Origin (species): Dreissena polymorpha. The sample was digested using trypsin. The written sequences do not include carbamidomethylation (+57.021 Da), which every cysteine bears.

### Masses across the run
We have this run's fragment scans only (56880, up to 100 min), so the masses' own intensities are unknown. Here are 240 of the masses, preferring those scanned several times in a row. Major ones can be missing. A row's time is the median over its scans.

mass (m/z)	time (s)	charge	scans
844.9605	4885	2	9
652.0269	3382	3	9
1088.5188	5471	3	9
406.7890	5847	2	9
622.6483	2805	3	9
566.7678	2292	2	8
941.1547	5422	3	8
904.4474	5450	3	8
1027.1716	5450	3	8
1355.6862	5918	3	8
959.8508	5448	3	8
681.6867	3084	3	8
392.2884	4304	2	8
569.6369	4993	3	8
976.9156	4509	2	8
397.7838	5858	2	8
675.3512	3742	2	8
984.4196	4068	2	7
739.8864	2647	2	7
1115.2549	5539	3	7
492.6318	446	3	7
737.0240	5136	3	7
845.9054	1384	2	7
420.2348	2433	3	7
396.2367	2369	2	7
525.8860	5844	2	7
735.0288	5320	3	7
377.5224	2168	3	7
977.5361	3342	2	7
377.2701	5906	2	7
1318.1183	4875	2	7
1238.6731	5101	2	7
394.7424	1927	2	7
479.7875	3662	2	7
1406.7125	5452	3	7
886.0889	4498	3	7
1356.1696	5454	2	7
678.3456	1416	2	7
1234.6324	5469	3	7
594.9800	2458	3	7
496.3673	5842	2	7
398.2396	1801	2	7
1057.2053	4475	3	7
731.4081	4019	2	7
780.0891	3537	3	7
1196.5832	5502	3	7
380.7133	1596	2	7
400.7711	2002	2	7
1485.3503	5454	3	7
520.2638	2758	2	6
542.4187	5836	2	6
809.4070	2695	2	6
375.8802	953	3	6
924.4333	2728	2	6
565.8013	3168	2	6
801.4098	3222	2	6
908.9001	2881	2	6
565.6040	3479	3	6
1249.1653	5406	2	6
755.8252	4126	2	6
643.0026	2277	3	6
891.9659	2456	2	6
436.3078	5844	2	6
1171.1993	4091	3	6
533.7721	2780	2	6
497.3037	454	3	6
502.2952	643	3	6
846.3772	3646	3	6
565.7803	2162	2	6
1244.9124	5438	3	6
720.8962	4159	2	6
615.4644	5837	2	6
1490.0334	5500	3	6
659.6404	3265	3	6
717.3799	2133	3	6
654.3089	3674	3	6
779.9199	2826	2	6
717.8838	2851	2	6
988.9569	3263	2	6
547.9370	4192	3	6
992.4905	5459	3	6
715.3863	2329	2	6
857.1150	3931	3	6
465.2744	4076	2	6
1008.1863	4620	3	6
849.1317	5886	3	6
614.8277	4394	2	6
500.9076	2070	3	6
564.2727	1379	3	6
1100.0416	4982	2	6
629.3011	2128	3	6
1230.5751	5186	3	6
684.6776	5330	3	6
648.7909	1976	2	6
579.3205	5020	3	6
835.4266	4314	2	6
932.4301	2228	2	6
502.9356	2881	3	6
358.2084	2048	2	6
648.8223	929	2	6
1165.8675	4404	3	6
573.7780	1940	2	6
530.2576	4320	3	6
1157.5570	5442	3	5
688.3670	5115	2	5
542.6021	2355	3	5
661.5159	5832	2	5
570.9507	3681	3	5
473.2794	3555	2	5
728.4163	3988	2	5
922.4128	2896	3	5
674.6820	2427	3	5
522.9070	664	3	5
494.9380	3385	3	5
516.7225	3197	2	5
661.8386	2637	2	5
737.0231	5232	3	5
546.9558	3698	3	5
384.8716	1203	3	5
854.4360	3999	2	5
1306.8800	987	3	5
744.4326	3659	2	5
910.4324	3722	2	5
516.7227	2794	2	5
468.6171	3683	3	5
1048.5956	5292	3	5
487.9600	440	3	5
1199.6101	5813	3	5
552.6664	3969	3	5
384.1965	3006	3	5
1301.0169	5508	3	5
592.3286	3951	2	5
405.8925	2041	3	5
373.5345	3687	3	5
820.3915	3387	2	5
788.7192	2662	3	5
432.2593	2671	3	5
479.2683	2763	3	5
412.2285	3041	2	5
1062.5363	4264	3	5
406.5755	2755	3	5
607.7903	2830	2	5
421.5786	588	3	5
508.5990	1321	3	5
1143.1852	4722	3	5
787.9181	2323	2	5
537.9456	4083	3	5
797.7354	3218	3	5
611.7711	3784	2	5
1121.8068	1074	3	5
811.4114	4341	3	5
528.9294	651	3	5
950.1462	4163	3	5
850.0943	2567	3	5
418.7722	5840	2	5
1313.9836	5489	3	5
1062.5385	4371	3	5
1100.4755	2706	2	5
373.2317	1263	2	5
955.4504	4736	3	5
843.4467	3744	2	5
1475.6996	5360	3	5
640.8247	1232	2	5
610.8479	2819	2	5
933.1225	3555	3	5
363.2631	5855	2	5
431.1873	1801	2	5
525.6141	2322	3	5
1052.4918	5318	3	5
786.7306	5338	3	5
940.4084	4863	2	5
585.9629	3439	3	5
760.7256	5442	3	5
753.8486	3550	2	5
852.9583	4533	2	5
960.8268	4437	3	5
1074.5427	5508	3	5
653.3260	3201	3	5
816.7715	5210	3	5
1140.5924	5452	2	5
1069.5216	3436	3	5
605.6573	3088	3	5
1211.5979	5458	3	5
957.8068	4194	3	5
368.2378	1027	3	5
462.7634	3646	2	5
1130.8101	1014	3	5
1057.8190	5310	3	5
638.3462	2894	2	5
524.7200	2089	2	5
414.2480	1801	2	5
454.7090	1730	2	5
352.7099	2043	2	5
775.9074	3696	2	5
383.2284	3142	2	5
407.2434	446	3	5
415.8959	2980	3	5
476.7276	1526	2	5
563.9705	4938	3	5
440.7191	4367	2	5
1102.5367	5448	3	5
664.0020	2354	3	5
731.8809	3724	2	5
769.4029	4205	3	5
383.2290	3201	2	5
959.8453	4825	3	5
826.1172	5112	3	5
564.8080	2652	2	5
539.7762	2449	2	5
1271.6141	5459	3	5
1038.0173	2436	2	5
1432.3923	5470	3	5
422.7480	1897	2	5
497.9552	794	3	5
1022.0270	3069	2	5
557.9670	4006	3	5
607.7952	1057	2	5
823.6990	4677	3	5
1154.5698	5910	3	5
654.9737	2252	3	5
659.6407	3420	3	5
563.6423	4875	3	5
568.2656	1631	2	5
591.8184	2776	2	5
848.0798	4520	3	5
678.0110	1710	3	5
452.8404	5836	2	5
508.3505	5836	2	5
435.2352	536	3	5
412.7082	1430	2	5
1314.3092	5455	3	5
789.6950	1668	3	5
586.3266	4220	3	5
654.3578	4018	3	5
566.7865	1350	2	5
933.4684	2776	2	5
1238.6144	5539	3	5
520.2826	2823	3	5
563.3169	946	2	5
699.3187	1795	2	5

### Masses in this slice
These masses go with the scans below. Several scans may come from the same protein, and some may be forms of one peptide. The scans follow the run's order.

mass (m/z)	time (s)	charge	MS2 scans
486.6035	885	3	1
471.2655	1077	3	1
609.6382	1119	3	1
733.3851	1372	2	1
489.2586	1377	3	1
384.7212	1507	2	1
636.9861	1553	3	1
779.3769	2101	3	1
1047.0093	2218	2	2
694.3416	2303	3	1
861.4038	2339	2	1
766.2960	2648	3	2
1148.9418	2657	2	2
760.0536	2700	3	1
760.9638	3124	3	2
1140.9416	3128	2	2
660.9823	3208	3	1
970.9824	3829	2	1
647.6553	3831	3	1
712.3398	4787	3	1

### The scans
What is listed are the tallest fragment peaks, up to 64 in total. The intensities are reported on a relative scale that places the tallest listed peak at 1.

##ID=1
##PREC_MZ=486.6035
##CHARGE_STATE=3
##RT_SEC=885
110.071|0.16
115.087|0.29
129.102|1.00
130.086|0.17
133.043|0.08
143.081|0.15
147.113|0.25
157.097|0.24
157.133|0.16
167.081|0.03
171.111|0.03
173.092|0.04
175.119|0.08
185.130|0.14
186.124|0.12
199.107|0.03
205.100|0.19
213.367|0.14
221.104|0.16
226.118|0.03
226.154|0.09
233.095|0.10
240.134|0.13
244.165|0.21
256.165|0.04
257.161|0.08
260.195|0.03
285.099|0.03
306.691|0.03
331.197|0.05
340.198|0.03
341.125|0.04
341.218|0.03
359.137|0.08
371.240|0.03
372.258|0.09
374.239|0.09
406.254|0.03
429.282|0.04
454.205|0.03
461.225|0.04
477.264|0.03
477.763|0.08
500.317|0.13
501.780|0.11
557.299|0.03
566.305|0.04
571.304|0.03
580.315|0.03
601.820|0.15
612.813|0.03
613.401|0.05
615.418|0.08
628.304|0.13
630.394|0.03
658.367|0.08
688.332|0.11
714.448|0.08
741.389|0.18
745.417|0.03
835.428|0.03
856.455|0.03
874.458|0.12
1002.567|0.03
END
Interpreted peaks: 147.113 (y1 +K); 260.195 (y2 +L); 374.239 (y3 +N); 630.394 (y5 +QK); 745.417 (y6 +D); 874.458 (y7 +E); 1002.567 (y8 +K); 501.780 (y8^2); 566.305 (y9^2 +E); 601.820 (y10^2 +A); 658.367 (y11^2 +L); 143.081 (b2 +AA); 256.165 (b3 +L); 129.102 (y1-18); 130.086 (y1-17); 856.455 (y7-18); 557.299 (y9-18^2); 115.087 (a2)
Best match: AALAEKEDQKNLK
Confidence: very strong

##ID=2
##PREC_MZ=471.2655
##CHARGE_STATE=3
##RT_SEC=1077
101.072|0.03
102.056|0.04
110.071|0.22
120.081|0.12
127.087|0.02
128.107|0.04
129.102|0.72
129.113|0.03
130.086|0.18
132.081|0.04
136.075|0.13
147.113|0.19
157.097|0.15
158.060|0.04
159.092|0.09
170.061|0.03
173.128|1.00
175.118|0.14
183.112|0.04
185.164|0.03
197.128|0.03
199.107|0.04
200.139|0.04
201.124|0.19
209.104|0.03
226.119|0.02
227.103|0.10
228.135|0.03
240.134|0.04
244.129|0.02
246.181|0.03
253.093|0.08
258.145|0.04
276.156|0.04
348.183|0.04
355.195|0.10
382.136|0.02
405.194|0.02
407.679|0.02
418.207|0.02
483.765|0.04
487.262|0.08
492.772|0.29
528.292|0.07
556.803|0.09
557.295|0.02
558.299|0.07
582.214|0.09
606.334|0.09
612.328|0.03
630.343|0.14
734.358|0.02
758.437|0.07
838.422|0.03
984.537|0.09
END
Interpreted peaks: 147.113 (y1 +K); 276.156 (y2 +E); 405.194 (y3 +E); 630.343 (y5 +PK); 758.437 (y6 +K); 984.537 (y8 +PE); 492.772 (y8^2); 528.292 (y9^2 +A); 556.803 (y10^2 +G); 606.334 (y11^2 +V); 201.124 (b2 +SI); 129.102 (y1-18); 130.086 (y1-17); 258.145 (y2-18); 612.328 (y5-18); 483.765 (y8-18^2); 183.112 (b2-18); 173.128 (a2); 157.097 (VG internal); 199.107 (PE-28 internal); 226.119 (GAP internal); 227.103 (PE internal); 228.135 (VGA internal); 355.195 (PEK internal); 102.056 (imm. E)
Best match: SIVGAPEKPKEEK
Confidence: very strong

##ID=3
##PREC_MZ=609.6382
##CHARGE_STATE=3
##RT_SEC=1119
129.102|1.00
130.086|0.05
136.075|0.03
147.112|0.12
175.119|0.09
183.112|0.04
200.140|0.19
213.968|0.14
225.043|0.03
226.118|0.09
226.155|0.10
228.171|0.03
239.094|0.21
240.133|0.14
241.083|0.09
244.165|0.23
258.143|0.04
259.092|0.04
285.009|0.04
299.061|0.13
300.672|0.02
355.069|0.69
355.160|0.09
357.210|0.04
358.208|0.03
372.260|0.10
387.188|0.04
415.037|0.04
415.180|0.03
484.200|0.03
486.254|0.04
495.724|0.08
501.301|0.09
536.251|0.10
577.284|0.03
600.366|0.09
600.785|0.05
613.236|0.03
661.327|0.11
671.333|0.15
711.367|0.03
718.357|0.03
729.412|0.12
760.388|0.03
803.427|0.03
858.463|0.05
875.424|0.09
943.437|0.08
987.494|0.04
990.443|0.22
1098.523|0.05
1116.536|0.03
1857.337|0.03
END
Interpreted peaks: 147.112 (y1 +K); 244.165 (y2 +P); 372.260 (y3 +K); 501.301 (y4 +E); 600.366 (y5 +V); 729.412 (y6 +E); 858.463 (y7 +E); 987.494 (y8 +E); 1116.536 (y9 +E); 671.333 (y11^2 +PQ); 228.171 (b2 +VK); 357.210 (b3 +E); 486.254 (b4 +E); 711.367 (b6 +PQ); 129.102 (y1-18); 130.086 (y1-17); 226.155 (y2-18); 1098.523 (y9-18); 355.160 (EPQ internal); 387.188 (KEE internal); 484.200 (EEPQ internal)
Best match: VKEEPQEEEEVEKPK
Confidence: very strong

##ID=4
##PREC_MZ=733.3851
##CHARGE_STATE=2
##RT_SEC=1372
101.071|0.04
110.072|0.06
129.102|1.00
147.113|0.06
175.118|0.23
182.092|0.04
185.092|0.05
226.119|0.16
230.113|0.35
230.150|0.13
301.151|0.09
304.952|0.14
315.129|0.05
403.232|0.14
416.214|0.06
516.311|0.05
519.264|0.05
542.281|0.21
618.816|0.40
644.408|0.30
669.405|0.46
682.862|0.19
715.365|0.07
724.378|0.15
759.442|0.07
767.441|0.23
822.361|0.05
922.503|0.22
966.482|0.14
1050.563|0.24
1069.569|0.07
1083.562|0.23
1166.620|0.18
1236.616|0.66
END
Interpreted peaks: 175.118 (y1 +R); 403.232 (y3 +VE); 516.311 (y4 +I); 644.408 (y5 +K); 759.442 (y6 +D); 922.503 (y7 +Y); 1050.563 (y8 +Q); 1236.616 (y10 +GE); 618.816 (y10^2); 682.862 (y11^2 +K); 230.150 (b2 +TK); 416.214 (b4 +GE); 822.361 (b7 +QYD); 724.378 (prec-18^2); 315.129 (GEQ internal); 101.071 (imm. Q)
Best match: TKGEQYDKIVER
Confidence: very strong

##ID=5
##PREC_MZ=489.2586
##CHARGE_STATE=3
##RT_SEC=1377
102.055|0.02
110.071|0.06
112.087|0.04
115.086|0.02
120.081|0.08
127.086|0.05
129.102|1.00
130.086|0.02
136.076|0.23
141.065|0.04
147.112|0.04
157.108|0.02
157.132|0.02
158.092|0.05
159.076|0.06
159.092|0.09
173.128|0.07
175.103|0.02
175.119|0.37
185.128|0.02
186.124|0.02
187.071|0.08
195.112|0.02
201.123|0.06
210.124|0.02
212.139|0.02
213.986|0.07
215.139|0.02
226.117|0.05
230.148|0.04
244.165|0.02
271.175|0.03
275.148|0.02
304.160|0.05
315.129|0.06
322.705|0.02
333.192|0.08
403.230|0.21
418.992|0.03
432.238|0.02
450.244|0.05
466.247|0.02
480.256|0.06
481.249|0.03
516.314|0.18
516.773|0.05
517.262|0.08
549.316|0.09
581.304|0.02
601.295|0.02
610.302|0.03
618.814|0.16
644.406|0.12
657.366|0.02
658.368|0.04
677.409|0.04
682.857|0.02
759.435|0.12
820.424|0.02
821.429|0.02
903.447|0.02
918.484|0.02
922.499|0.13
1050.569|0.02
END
The same neutral mass as scan 4, in a different charge state and at about the same time. The peaks in common include scan 4's y3, y4, y5, y6, y7, y8, y10^2 and y11^2.
Interpreted peaks: 175.119 (y1 +R); 304.160 (y2 +E); 403.230 (y3 +V); 516.314 (y4 +I); 644.406 (y5 +K); 322.705 (y5^2); 759.435 (y6 +D); 922.499 (y7 +Y); 1050.569 (y8 +Q); 618.814 (y10^2 +GE); 682.857 (y11^2 +K); 230.148 (b2 +TK); 157.108 (y1-18); 158.092 (y1-17); 516.773 (y8-18^2); 517.262 (y8-17^2); 581.304 (y9-18^2); 610.302 (y10-17^2); 212.139 (b2-18); 159.076 (GE-28 internal); 186.124 (KG internal); 187.071 (GE internal); 315.129 (GEQ internal); 102.055 (imm. E); 112.087 (imm. R-17); 136.076 (imm. Y)
Best match: TKGEQYDKIVER
Confidence: very strong

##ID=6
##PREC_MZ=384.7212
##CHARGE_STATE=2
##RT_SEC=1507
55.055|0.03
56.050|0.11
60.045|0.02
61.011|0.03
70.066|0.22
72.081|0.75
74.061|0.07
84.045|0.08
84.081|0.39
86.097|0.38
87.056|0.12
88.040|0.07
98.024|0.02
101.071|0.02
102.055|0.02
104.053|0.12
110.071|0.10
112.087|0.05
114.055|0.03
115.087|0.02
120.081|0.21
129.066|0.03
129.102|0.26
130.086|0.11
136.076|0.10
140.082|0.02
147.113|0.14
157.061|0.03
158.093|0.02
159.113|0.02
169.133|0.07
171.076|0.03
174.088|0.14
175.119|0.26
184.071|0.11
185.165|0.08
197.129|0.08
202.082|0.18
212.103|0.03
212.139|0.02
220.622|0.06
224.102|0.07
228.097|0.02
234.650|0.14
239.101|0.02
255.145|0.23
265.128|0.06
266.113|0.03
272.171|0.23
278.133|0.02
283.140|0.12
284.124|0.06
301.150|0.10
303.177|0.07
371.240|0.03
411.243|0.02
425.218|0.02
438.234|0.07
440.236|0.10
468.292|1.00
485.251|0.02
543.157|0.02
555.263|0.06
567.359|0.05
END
Interpreted peaks: 175.119 (y1 +R); 272.171 (y2 +P); 371.240 (y3 +V); 468.292 (y4 +P); 234.650 (y4^2); 567.359 (y5 +V); 202.082 (b2 +NS); 301.150 (b3 +V); 158.093 (y1-17); 255.145 (y2-17); 184.071 (b2-18); 283.140 (b3-18); 284.124 (b3-17); 87.056 (a1); 174.088 (a2); 169.133 (VP-28 internal); 197.129 (VP internal); 60.045 (imm. S); 70.066 (imm. P); 72.081 (imm. V); 112.087 (imm. R-17)
Best match: NSVPVPR
Confidence: very strong

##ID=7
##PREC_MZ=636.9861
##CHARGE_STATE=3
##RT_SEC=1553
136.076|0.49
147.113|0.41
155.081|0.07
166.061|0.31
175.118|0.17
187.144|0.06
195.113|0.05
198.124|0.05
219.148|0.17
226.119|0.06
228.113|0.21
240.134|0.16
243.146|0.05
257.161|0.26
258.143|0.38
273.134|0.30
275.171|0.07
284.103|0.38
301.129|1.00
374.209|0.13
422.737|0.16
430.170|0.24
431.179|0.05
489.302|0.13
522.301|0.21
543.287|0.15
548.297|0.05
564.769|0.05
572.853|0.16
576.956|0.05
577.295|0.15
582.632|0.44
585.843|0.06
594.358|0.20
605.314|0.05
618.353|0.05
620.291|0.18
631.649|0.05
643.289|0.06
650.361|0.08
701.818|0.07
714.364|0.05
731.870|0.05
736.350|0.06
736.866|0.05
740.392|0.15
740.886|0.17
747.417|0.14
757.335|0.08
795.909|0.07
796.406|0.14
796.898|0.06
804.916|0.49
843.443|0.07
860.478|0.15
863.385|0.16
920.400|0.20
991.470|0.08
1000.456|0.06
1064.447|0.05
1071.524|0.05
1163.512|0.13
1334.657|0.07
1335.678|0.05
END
Interpreted peaks: 147.113 (y1 +K); 275.171 (y2 +Q); 489.302 (y4 +TL); 740.392 (y12^2); 804.916 (y13^2 +E); 582.632 (y14^3 +H); 301.129 (b2 +YH); 430.170 (b3 +E); 1064.447 (b8); 1163.512 (b9 +V); 257.161 (y2-18); 258.143 (y2-17); 795.909 (y13-18^2); 796.406 (y13-17^2); 701.818 (b11-18^2); 273.134 (a2); 136.076 (imm. Y)
Best match: YHEADREYVKETLQK
Confidence: very strong

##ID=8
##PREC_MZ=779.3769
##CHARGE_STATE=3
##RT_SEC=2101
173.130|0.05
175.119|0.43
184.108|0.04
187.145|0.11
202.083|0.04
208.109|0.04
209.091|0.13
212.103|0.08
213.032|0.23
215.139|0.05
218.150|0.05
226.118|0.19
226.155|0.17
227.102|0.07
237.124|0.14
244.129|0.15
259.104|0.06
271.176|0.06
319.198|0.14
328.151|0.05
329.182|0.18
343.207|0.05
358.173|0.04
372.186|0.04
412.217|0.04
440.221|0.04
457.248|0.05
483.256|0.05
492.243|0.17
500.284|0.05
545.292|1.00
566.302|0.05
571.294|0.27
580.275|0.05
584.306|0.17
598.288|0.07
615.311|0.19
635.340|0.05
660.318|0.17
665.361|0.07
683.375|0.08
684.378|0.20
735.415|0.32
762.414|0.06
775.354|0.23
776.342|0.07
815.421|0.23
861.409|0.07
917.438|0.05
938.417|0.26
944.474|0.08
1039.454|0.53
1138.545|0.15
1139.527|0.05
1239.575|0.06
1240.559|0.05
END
Interpreted peaks: 218.150 (y2 +AK); 319.198 (y3 +T); 545.292 (y5 +PE); 660.318 (y6 +D); 775.354 (y7 +D); 938.417 (y8 +Y); 1039.454 (y9 +T); 1138.545 (y10 +V); 1239.575 (y11 +T); 861.409 (y16^2); 244.129 (b2 +DK); 358.173 (b3 +N); 615.311 (b6 +SGL); 226.118 (b2-18); 227.102 (b2-17); 598.288 (b6-17); 412.217 (b8-17^2); 202.083 (NS internal); 226.155 (PK internal); 259.104 (NSG internal); 328.151 (PET internal); 372.186 (NSGL internal); 483.256 (PKGEA internal); 584.306 (PKGEAT internal)
Best match: DKNSGLPKGEATVTYDDPETAK
Confidence: very strong

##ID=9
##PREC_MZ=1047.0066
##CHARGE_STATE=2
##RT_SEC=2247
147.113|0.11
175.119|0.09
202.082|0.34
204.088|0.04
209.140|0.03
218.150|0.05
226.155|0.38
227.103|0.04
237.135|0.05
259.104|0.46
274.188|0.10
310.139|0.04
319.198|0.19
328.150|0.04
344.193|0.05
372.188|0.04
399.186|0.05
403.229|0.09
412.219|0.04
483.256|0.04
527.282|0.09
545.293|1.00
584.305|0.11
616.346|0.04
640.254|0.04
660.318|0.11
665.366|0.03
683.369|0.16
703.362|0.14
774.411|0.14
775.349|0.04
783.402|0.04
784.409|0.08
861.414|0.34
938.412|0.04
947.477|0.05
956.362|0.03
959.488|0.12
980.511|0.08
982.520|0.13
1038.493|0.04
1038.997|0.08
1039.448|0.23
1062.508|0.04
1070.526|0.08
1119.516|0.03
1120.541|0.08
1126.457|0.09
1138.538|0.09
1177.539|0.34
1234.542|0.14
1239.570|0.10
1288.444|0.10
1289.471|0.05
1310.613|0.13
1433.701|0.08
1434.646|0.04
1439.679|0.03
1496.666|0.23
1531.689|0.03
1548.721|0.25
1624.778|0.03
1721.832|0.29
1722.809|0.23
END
Relative to scan 8, the neutral mass is about 243.11 Da lighter. The peaks in common include scan 8's y5, y6, y7, y8, y9, y10, y11 and y16^2.
Interpreted peaks: 147.113 (y1 +K); 218.150 (y2 +A); 319.198 (y3 +T); 545.293 (y5 +PE); 660.318 (y6 +D); 775.349 (y7 +D); 938.412 (y8 +Y); 1039.448 (y9 +T); 1138.538 (y10 +V); 1239.570 (y11 +T); 1310.613 (y12 +A); 1496.666 (y14 +GE); 1624.778 (y15 +K); 1721.832 (y16 +P); 861.414 (y16^2); 202.082 (b2 +NS); 259.104 (b3 +G); 372.188 (b4 +L); 783.402 (b8); 1433.701 (b14); 1548.721 (b15 +D); 527.282 (y5-18); 1531.689 (b15-17); 344.193 (a4); 1038.493 (prec-17^2); 226.155 (PK internal); 227.103 (PE internal); 310.139 (PET-18 internal); 328.150 (PET internal); 399.186 (PETA internal); 412.219 (PKGE internal); 483.256 (PKGEA internal); 584.305 (PKGEAT internal); 1038.997 (prec-17^2+i)
Best match: NSGLPKGEATVTYDDPETAK
Confidence: very strong

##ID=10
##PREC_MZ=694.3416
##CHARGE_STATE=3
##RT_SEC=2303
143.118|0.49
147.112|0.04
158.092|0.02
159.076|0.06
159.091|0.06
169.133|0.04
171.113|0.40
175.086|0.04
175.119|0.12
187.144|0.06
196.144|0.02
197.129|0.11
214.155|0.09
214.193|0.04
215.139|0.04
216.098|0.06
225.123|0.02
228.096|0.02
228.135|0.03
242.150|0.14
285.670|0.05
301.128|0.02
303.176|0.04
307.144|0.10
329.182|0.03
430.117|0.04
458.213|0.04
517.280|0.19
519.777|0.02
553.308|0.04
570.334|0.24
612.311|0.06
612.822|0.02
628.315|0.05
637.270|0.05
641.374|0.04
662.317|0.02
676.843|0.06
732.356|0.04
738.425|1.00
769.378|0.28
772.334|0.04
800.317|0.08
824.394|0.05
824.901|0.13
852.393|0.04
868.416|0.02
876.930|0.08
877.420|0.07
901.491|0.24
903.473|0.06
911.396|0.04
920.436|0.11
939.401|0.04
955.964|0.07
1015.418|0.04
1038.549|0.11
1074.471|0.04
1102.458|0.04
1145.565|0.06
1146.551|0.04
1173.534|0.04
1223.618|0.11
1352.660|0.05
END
Interpreted peaks: 175.119 (y1 +R); 303.176 (y3 +GA); 570.334 (y6 +PGL); 285.670 (y6^2); 641.374 (y7 +A); 738.425 (y8 +P); 901.491 (y9 +Y); 1038.549 (y10 +H); 519.777 (y10^2); 1223.618 (y13 +GGA); 612.311 (y13^2); 1352.660 (y14 +E); 676.843 (y14^2); 769.378 (y16^2 +GQ); 876.930 (y18^2 +SQ); 920.436 (y19^2 +S); 955.964 (y20^2 +A); 171.113 (b2 +GL); 242.150 (b3 +A); 329.182 (b4 +S); 158.092 (y1-17); 553.308 (y6-17); 732.356 (y15-17^2); 824.901 (y17-17^2); 868.416 (y18-17^2); 143.118 (a2); 214.155 (a3); 159.076 (AS internal); 216.098 (SQ internal); 228.135 (GLG internal); 301.128 (HY internal)
Best match: GLASSQGQEGGAHYPAPGLGAR
Confidence: very strong

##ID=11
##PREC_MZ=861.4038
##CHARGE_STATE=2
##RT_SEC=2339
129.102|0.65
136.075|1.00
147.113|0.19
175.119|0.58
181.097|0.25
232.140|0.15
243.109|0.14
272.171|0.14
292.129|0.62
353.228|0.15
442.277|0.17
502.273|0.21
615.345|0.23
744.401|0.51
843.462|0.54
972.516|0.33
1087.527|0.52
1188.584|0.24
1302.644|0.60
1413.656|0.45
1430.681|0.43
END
Interpreted peaks: 175.119 (y1 +R); 232.140 (y2 +G); 502.273 (y5 +QAA); 744.401 (y7 +EI); 843.462 (y8 +V); 972.516 (y9 +E); 1087.527 (y10 +D); 1188.584 (y11 +T); 1302.644 (y12 +N); 1430.681 (y13 +Q); 292.129 (b2 +YQ); 1413.656 (y13-17); 243.109 (QN internal); 136.075 (imm. Y)
Best match: YQQNTDEVEIQAAGR
Confidence: strong

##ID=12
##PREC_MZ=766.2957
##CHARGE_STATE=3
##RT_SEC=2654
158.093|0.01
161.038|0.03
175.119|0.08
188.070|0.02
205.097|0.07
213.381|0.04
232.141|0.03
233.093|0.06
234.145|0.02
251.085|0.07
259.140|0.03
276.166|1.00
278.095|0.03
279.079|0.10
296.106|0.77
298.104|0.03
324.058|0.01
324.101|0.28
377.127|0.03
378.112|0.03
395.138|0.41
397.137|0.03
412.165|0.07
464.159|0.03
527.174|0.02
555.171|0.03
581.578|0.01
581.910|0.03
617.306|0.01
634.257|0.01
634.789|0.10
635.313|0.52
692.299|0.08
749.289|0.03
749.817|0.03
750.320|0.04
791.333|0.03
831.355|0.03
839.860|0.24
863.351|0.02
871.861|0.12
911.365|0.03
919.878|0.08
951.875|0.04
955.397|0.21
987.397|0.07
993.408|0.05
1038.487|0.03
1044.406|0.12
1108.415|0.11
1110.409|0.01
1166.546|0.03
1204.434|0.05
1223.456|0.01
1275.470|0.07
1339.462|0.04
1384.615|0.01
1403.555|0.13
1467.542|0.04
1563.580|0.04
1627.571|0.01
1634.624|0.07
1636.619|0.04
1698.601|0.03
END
Interpreted peaks: 175.119 (y1 +R); 276.166 (y2 +T); 635.313 (y5 +PFD); 634.789 (y10^2); 692.299 (y11^2 +D); 749.817 (y12^2 +D); 871.861 (y14^2 +PM[Oxidation]); 951.875 (y15^2 +C); 987.397 (y16^2 +A); 324.101 (b2 +CY); 395.138 (b3 +A); 555.171 (b4 +C); 158.093 (y1-17); 259.140 (y2-17); 617.306 (y5-18); 839.860 (y14-64^2); 863.351 (y14-17^2); 919.878 (y15-64^2); 955.397 (y16-64^2); 377.127 (b3-18); 296.106 (a2); 527.174 (a4); 750.320 (y12^2+i)
Best match: CYACPM[Oxidation]DDTTCRDPFDTR
Confidence: very strong

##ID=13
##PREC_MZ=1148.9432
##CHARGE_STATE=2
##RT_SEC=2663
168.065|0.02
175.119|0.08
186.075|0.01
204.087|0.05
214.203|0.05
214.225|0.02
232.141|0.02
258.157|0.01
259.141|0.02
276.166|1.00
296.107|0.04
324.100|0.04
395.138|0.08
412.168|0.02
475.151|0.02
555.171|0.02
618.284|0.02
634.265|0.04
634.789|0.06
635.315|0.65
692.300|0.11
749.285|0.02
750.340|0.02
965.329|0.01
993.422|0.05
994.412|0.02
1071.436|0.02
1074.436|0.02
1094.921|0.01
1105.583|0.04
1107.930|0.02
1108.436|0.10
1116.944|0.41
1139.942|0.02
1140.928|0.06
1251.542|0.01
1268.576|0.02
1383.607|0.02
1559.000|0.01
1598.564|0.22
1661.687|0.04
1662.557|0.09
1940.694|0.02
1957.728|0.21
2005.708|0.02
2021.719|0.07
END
The same neutral mass as scan 12, in a different charge state and at about the same time. Shared peaks include that scan's b2, b3, b4, y1, y2, y5, y10^2 and y11^2.
Interpreted peaks: 175.119 (y1 +R); 276.166 (y2 +T); 635.315 (y5 +PFD); 750.340 (y6 +D); 1268.576 (y10); 634.789 (y10^2); 1383.607 (y11 +D); 692.300 (y11^2); 324.100 (b2 +CY); 395.138 (b3 +A); 555.171 (b4 +C); 1662.557 (b13); 2021.719 (b16 +PFD); 258.157 (y2-18); 259.141 (y2-17); 618.284 (y5-17); 1251.542 (y10-17); 1598.564 (b13-64); 1957.728 (b16-64); 296.107 (a2); 1116.944 (prec-64^2); 1139.942 (prec-18^2); 475.151 (PM[Oxidation]DD internal)
Best match: CYACPM[Oxidation]DDTTCRDPFDTR
Confidence: very strong

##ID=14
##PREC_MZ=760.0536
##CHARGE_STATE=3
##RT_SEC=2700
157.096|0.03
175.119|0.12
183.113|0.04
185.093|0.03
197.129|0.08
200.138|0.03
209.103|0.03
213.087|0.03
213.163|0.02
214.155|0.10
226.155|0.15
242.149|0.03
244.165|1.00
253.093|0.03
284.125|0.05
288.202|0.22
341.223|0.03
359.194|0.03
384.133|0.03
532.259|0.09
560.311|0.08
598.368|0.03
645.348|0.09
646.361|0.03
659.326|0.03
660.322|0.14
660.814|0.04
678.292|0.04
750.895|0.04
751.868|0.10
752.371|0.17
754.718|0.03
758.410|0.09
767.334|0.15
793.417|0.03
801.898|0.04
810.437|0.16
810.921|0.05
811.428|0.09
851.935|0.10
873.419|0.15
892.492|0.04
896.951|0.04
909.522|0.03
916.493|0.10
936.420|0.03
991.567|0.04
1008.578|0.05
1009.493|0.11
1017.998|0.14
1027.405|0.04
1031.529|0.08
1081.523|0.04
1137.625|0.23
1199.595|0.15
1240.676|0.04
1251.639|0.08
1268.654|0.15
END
Interpreted peaks: 244.165 (y2 +PK); 359.194 (y3 +D); 659.326 (y6 +TAQ); 758.410 (y7 +V); 873.419 (y8 +D); 242.149 (b2 +QL); 341.223 (b3 +V); 598.368 (b5 +TR); 810.437 (b7 +PD); 909.522 (b8 +V); 1008.578 (b9 +V); 1137.625 (b10 +E); 1268.654 (b11 +M); 1017.998 (b18^2); 226.155 (y2-18); 793.417 (b7-17); 892.492 (b8-17); 991.567 (b9-17); 560.311 (b10-18^2); 1251.639 (b11-17); 751.868 (b13-18^2); 752.371 (b13-17^2); 801.898 (b14-17^2); 851.935 (b15-18^2); 1009.493 (b18-17^2); 214.155 (a2); 1240.676 (a11); 185.093 (PD-28 internal); 213.087 (PD internal); 253.093 (HD internal); 384.133 (MHD internal)
Best match: QLVTRPDVVEMHDVTAQDPK
Confidence: very strong

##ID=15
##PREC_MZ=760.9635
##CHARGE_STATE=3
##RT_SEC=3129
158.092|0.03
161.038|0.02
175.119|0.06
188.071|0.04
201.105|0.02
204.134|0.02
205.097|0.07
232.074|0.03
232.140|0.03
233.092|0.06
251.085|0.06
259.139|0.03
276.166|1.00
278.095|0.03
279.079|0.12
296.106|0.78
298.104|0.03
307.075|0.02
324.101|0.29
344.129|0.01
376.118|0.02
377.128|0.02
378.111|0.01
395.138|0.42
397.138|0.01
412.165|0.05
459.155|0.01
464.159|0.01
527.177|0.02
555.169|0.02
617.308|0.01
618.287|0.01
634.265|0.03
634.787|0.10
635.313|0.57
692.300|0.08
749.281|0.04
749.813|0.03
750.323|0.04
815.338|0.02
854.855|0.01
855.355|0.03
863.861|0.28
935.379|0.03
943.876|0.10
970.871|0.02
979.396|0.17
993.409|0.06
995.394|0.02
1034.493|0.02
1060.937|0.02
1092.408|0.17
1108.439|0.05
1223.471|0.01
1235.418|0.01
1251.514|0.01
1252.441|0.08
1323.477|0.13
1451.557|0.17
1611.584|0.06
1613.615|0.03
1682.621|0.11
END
Relative to scan 12, the neutral mass is about 16.00 Da lighter. Shared peaks include scan 12's b3, b4, y1, y2, y5, y10^2, y11^2 and y12^2. Shifted by that mass, divided by the ion's charge: that scan's y14^2 to 863.861, y15^2 to 943.876, y16^2 to 979.396.
Interpreted peaks: 175.119 (y1 +R); 276.166 (y2 +T); 635.313 (y5 +PFD); 634.787 (y10^2); 692.300 (y11^2 +D); 749.813 (y12^2 +D); 815.338 (y13^2 +M); 863.861 (y14^2 +P); 943.876 (y15^2 +C); 979.396 (y16^2 +A); 324.101 (b2 +CY); 395.138 (b3 +A); 555.169 (b4 +C); 158.092 (y1-17); 259.139 (y2-17); 617.308 (y5-18); 618.287 (y5-17); 854.855 (y14-18^2); 855.355 (y14-17^2); 377.128 (b3-18); 296.106 (a2); 527.177 (a4); 232.074 (AC internal); 344.129 (PMD internal); 459.155 (PMDD internal)
Best match: CYACPMDDTTCRDPFDTR
Confidence: very strong

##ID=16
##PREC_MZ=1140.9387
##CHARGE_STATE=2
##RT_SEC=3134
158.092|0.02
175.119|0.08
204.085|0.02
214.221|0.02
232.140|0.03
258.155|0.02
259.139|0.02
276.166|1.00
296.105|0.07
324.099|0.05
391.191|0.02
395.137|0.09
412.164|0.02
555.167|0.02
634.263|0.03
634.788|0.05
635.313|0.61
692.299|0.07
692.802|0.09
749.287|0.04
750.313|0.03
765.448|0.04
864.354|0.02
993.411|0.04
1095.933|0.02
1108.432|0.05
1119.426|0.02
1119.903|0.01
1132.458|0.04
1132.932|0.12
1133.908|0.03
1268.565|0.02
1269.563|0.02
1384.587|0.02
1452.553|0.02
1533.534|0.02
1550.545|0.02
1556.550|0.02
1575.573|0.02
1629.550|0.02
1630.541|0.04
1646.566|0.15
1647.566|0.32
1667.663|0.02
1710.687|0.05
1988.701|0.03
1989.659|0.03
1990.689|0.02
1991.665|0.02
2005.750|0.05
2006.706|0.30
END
Same neutral mass as scan 15, at another charge and at about the same time. Recurring here: scan 15's b2, b3, b4, y1, y2, y5, y10^2 and y11^2.
Interpreted peaks: 175.119 (y1 +R); 276.166 (y2 +T); 391.191 (y3 +D); 635.313 (y5 +PF); 1268.565 (y10); 634.788 (y10^2); 692.299 (y11^2 +D); 324.099 (b2 +CY); 395.137 (b3 +A); 555.167 (b4 +C); 1646.566 (b13); 158.092 (y1-17); 258.155 (y2-18); 259.139 (y2-17); 1629.550 (b13-17); 1988.701 (b16-17); 296.105 (a2); 692.802 (y11^2+i); 1269.563 (y10+i); 1630.541 (b13-17+i)
Best match: CYACPMDDTTCRDPFDTR
Confidence: very strong

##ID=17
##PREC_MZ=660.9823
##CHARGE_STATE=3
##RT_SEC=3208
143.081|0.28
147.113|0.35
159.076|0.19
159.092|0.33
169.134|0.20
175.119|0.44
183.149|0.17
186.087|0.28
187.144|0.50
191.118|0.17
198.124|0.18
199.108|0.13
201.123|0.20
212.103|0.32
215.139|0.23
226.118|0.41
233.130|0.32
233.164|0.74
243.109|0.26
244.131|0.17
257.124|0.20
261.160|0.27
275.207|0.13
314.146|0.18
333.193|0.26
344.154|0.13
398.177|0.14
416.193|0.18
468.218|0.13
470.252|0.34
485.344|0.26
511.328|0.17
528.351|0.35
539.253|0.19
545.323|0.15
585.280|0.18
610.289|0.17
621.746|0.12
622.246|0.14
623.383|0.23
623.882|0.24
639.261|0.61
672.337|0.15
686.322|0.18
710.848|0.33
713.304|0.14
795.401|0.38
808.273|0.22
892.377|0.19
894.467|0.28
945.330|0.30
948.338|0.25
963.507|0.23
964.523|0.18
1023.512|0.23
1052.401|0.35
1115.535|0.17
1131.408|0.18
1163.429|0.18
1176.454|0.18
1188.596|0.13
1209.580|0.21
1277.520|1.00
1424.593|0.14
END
Interpreted peaks: 147.113 (y1 +K); 610.289 (y5); 795.401 (y7 +GK); 894.467 (y8 +V); 1023.512 (y9 +E); 1209.580 (y10 +W); 710.848 (y12^2 +PN); 261.160 (b2 +LF); 233.164 (a2); 159.092 (imm. W)
Best match: LFANDPNWEVGKYNGEK
Confidence: strong
Apparently also in the isolation window: AATGGQAFPQCCFDHWK (3+), giving 143.081 (b2); 244.131 (b3); 333.193 (y2); 470.252 (y3); 585.280 (y4); 892.377 (y6); 1277.520 (y9); 1424.593 (y10)

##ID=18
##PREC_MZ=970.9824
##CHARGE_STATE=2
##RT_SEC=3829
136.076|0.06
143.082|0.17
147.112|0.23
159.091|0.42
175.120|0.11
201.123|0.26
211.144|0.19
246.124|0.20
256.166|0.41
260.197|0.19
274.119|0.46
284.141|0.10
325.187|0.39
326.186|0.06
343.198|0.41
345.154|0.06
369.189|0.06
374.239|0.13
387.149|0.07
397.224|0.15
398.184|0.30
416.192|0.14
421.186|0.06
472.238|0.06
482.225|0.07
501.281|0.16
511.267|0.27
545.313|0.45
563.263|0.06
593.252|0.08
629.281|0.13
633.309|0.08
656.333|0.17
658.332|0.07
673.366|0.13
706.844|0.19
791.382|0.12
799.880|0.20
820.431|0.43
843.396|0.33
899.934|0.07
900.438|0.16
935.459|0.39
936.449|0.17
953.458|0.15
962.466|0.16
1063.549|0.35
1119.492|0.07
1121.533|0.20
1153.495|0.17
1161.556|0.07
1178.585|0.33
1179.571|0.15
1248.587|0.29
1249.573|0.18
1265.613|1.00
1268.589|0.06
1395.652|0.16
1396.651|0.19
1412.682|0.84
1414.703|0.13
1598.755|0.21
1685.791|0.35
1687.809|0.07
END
Interpreted peaks: 147.112 (y1 +K); 260.197 (y2 +I); 374.239 (y3 +N); 673.366 (y6 +QGN); 820.431 (y7 +F); 935.459 (y8 +D); 1063.549 (y9 +K); 1178.585 (y10 +D); 1265.613 (y11 +S); 633.309 (y11^2); 1412.682 (y12 +F); 706.844 (y12^2); 1598.755 (y13 +W); 799.880 (y13^2); 1685.791 (y14 +S); 843.396 (y14^2); 899.934 (y15^2 +I); 143.082 (b2 +AA); 256.166 (b3 +I); 343.198 (b4 +S); 1121.533 (b10); 1268.589 (b11 +F); 1396.651 (b12 +Q); 656.333 (y6-17); 1161.556 (y10-17); 1248.587 (y11-17); 1395.652 (y12-17); 325.187 (b4-18); 511.267 (b5-18); 658.332 (b6-18); 962.466 (prec-17^2); 201.123 (IS internal); 246.124 (SW-28 internal); 274.119 (SW internal); 421.186 (SWF internal); 159.091 (imm. W)
Best match: AAISWFSDKDFQGNNIK
Confidence: very strong

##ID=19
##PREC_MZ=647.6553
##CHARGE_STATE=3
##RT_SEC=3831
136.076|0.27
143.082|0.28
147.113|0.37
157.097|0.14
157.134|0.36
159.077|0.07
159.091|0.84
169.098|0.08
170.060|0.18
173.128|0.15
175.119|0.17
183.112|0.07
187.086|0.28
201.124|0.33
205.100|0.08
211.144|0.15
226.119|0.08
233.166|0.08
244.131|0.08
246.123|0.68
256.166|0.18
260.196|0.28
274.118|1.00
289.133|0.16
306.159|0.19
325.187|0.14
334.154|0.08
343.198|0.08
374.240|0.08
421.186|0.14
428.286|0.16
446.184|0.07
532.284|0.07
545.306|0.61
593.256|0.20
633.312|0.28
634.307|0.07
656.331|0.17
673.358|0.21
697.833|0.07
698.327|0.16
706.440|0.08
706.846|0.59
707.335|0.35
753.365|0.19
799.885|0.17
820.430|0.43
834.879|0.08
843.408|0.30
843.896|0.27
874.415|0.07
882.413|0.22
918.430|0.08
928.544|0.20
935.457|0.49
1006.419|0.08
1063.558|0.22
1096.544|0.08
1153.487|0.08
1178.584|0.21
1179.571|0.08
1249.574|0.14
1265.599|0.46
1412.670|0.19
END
Same neutral mass as scan 18, at another charge and at about the same time. Recurring here: that scan's y9, y10, y11, y11^2, y12, y12^2, y13^2 and y14^2.
Interpreted peaks: 147.113 (y1 +K); 260.196 (y2 +I); 374.240 (y3 +N); 545.306 (y5 +GN); 673.358 (y6 +Q); 820.430 (y7 +F); 935.457 (y8 +D); 1063.558 (y9 +K); 532.284 (y9^2); 1178.584 (y10 +D); 1265.599 (y11 +S); 633.312 (y11^2); 1412.670 (y12 +F); 706.846 (y12^2); 799.885 (y13^2 +W); 843.408 (y14^2 +S); 143.082 (b2 +AA); 256.166 (b3 +I); 343.198 (b4 +S); 656.331 (y6-17); 918.430 (y8-17); 697.833 (y12-18^2); 698.327 (y12-17^2); 834.879 (y14-17^2); 325.187 (b4-18); 173.128 (IS-28 internal); 183.112 (IS-18 internal); 201.124 (IS internal); 244.131 (DK internal); 246.123 (SW-28 internal); 274.118 (SW internal); 306.159 (WF-28 internal); 334.154 (WF internal); 421.186 (SWF internal); 159.091 (imm. W)
Best match: AAISWFSDKDFQGNNIK
Confidence: very strong

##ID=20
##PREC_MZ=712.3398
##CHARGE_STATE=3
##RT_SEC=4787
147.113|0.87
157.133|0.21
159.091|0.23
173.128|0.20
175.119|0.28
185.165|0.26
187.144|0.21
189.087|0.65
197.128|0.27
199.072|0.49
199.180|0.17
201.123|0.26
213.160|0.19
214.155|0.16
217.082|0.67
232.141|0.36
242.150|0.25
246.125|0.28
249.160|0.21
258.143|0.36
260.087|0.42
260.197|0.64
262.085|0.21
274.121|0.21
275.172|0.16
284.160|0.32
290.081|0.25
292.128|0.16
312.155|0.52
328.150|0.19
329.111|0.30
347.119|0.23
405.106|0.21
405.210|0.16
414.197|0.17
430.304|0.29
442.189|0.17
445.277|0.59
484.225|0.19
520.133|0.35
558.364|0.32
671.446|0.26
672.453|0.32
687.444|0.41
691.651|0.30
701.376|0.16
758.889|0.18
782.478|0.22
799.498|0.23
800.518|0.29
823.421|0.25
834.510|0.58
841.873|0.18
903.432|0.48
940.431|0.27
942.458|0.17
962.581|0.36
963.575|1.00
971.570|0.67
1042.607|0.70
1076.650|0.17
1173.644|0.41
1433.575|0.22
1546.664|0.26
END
Interpreted peaks: 147.113 (y1 +K); 260.197 (y2 +I); 187.144 (y3^2 +I); 430.304 (y4 +G); 687.444 (y7 +GSI); 834.510 (y8 +F); 971.570 (y9 +H); 1042.607 (y10 +A); 1173.644 (y11 +M); 701.376 (y13^2 +DL); 758.889 (y14^2 +D); 823.421 (y15^2 +E); 903.432 (y16^2 +C); 217.082 (b2 +DT); 199.072 (b2-18); 312.155 (b3-18); 189.087 (a2); 258.143 (GSI internal); 274.121 (FGS-18 internal); 292.128 (FGS internal); 405.106 (CED internal); 520.133 (CEDD internal)
Best match: DTICEDDLMAHFGSIGIIK
Confidence: strong

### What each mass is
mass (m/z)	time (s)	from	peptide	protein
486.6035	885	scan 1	AALAEKEDQKNLK	SAP domain-containing protein (A0A9D4L8W3)
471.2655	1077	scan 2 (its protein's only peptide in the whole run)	SIVGAPEKPKEEK	LAIKA domain-containing protein (A0A9D4RDM5) (rests on one peptide)
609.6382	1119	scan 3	VKEEPQEEEEVEKPK	Poly [ADP-ribose] polymerase (A0A9D4E1I2)
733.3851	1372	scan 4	TKGEQYDKIVER	Protein quiver (A0A9D4DPE0)
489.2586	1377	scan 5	TKGEQYDKIVER	Protein quiver (A0A9D4DPE0)
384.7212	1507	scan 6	NSVPVPR	SAP domain-containing protein (A0A9D4L8W3)
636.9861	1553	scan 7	YHEADREYVKETLQK	Uncharacterized protein (A0A9D4L8B6)
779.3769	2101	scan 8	DKNSGLPKGEATVTYDDPETAK	RNA-binding protein cabeza-like (A0A9D4RT09)
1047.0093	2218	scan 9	NSGLPKGEATVTYDDPETAK	RNA-binding protein cabeza-like (A0A9D4RT09)
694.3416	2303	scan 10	GLASSQGQEGGAHYPAPGLGAR	SAP domain-containing protein (A0A9D4L8W3)
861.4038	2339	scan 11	YQQNTDEVEIQAAGR	Poly [ADP-ribose] polymerase (A0A9D4E1I2)
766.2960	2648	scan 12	CYACPM[Oxidation]DDTTCRDPFDTR	Protein quiver (A0A9D4DPE0)
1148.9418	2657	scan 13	CYACPM[Oxidation]DDTTCRDPFDTR	Protein quiver (A0A9D4DPE0)
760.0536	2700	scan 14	QLVTRPDVVEMHDVTAQDPK	SAP domain-containing protein (A0A9D4L8W3)
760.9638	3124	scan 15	CYACPMDDTTCRDPFDTR	Protein quiver (A0A9D4DPE0)
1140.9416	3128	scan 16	CYACPMDDTTCRDPFDTR	Protein quiver (A0A9D4DPE0)
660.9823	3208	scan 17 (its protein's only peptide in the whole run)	LFANDPNWEVGKYNGEK	NADH dehydrogenase [ubiquinone] 1 alpha subcomplex subunit 13 (A0A9D4KDA2) (rests on one peptide)
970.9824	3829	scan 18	AAISWFSDKDFQGNNIK	RNA-binding protein cabeza-like (A0A9D4RT09)
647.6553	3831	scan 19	AAISWFSDKDFQGNNIK	RNA-binding protein cabeza-like (A0A9D4RT09)
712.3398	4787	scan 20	DTICEDDLMAHFGSIGIIK	RNA-binding protein cabeza-like (A0A9D4RT09)

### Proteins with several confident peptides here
- Scans 1, 6, 10 and 14: 4 peptides of SAP domain-containing protein (DPMN_095967, A0A9D4L8W3). These scans cover residues 89-110, 728-747, 757-763 and 799-811 of its 1155 residues.
- Scans 3 and 11: 2 peptides of Poly [ADP-ribose] polymerase (DPMN_171336, A0A9D4E1I2). These scans cover residues 129-143 and 208-222 of its 739 residues.
- Scans 4, 5, 12, 13, 15 and 16: 2 peptides of Protein quiver (DPMN_185847, A0A9D4DPE0). These scans cover residues 25-42 and 56-67 of its 124 residues.
- Scans 8, 9, 18, 19 and 20: 4 peptides of RNA-binding protein cabeza-like (DPMN_001584, A0A9D4RT09). These scans cover residues 268-286 and 301-339 of its 493 residues.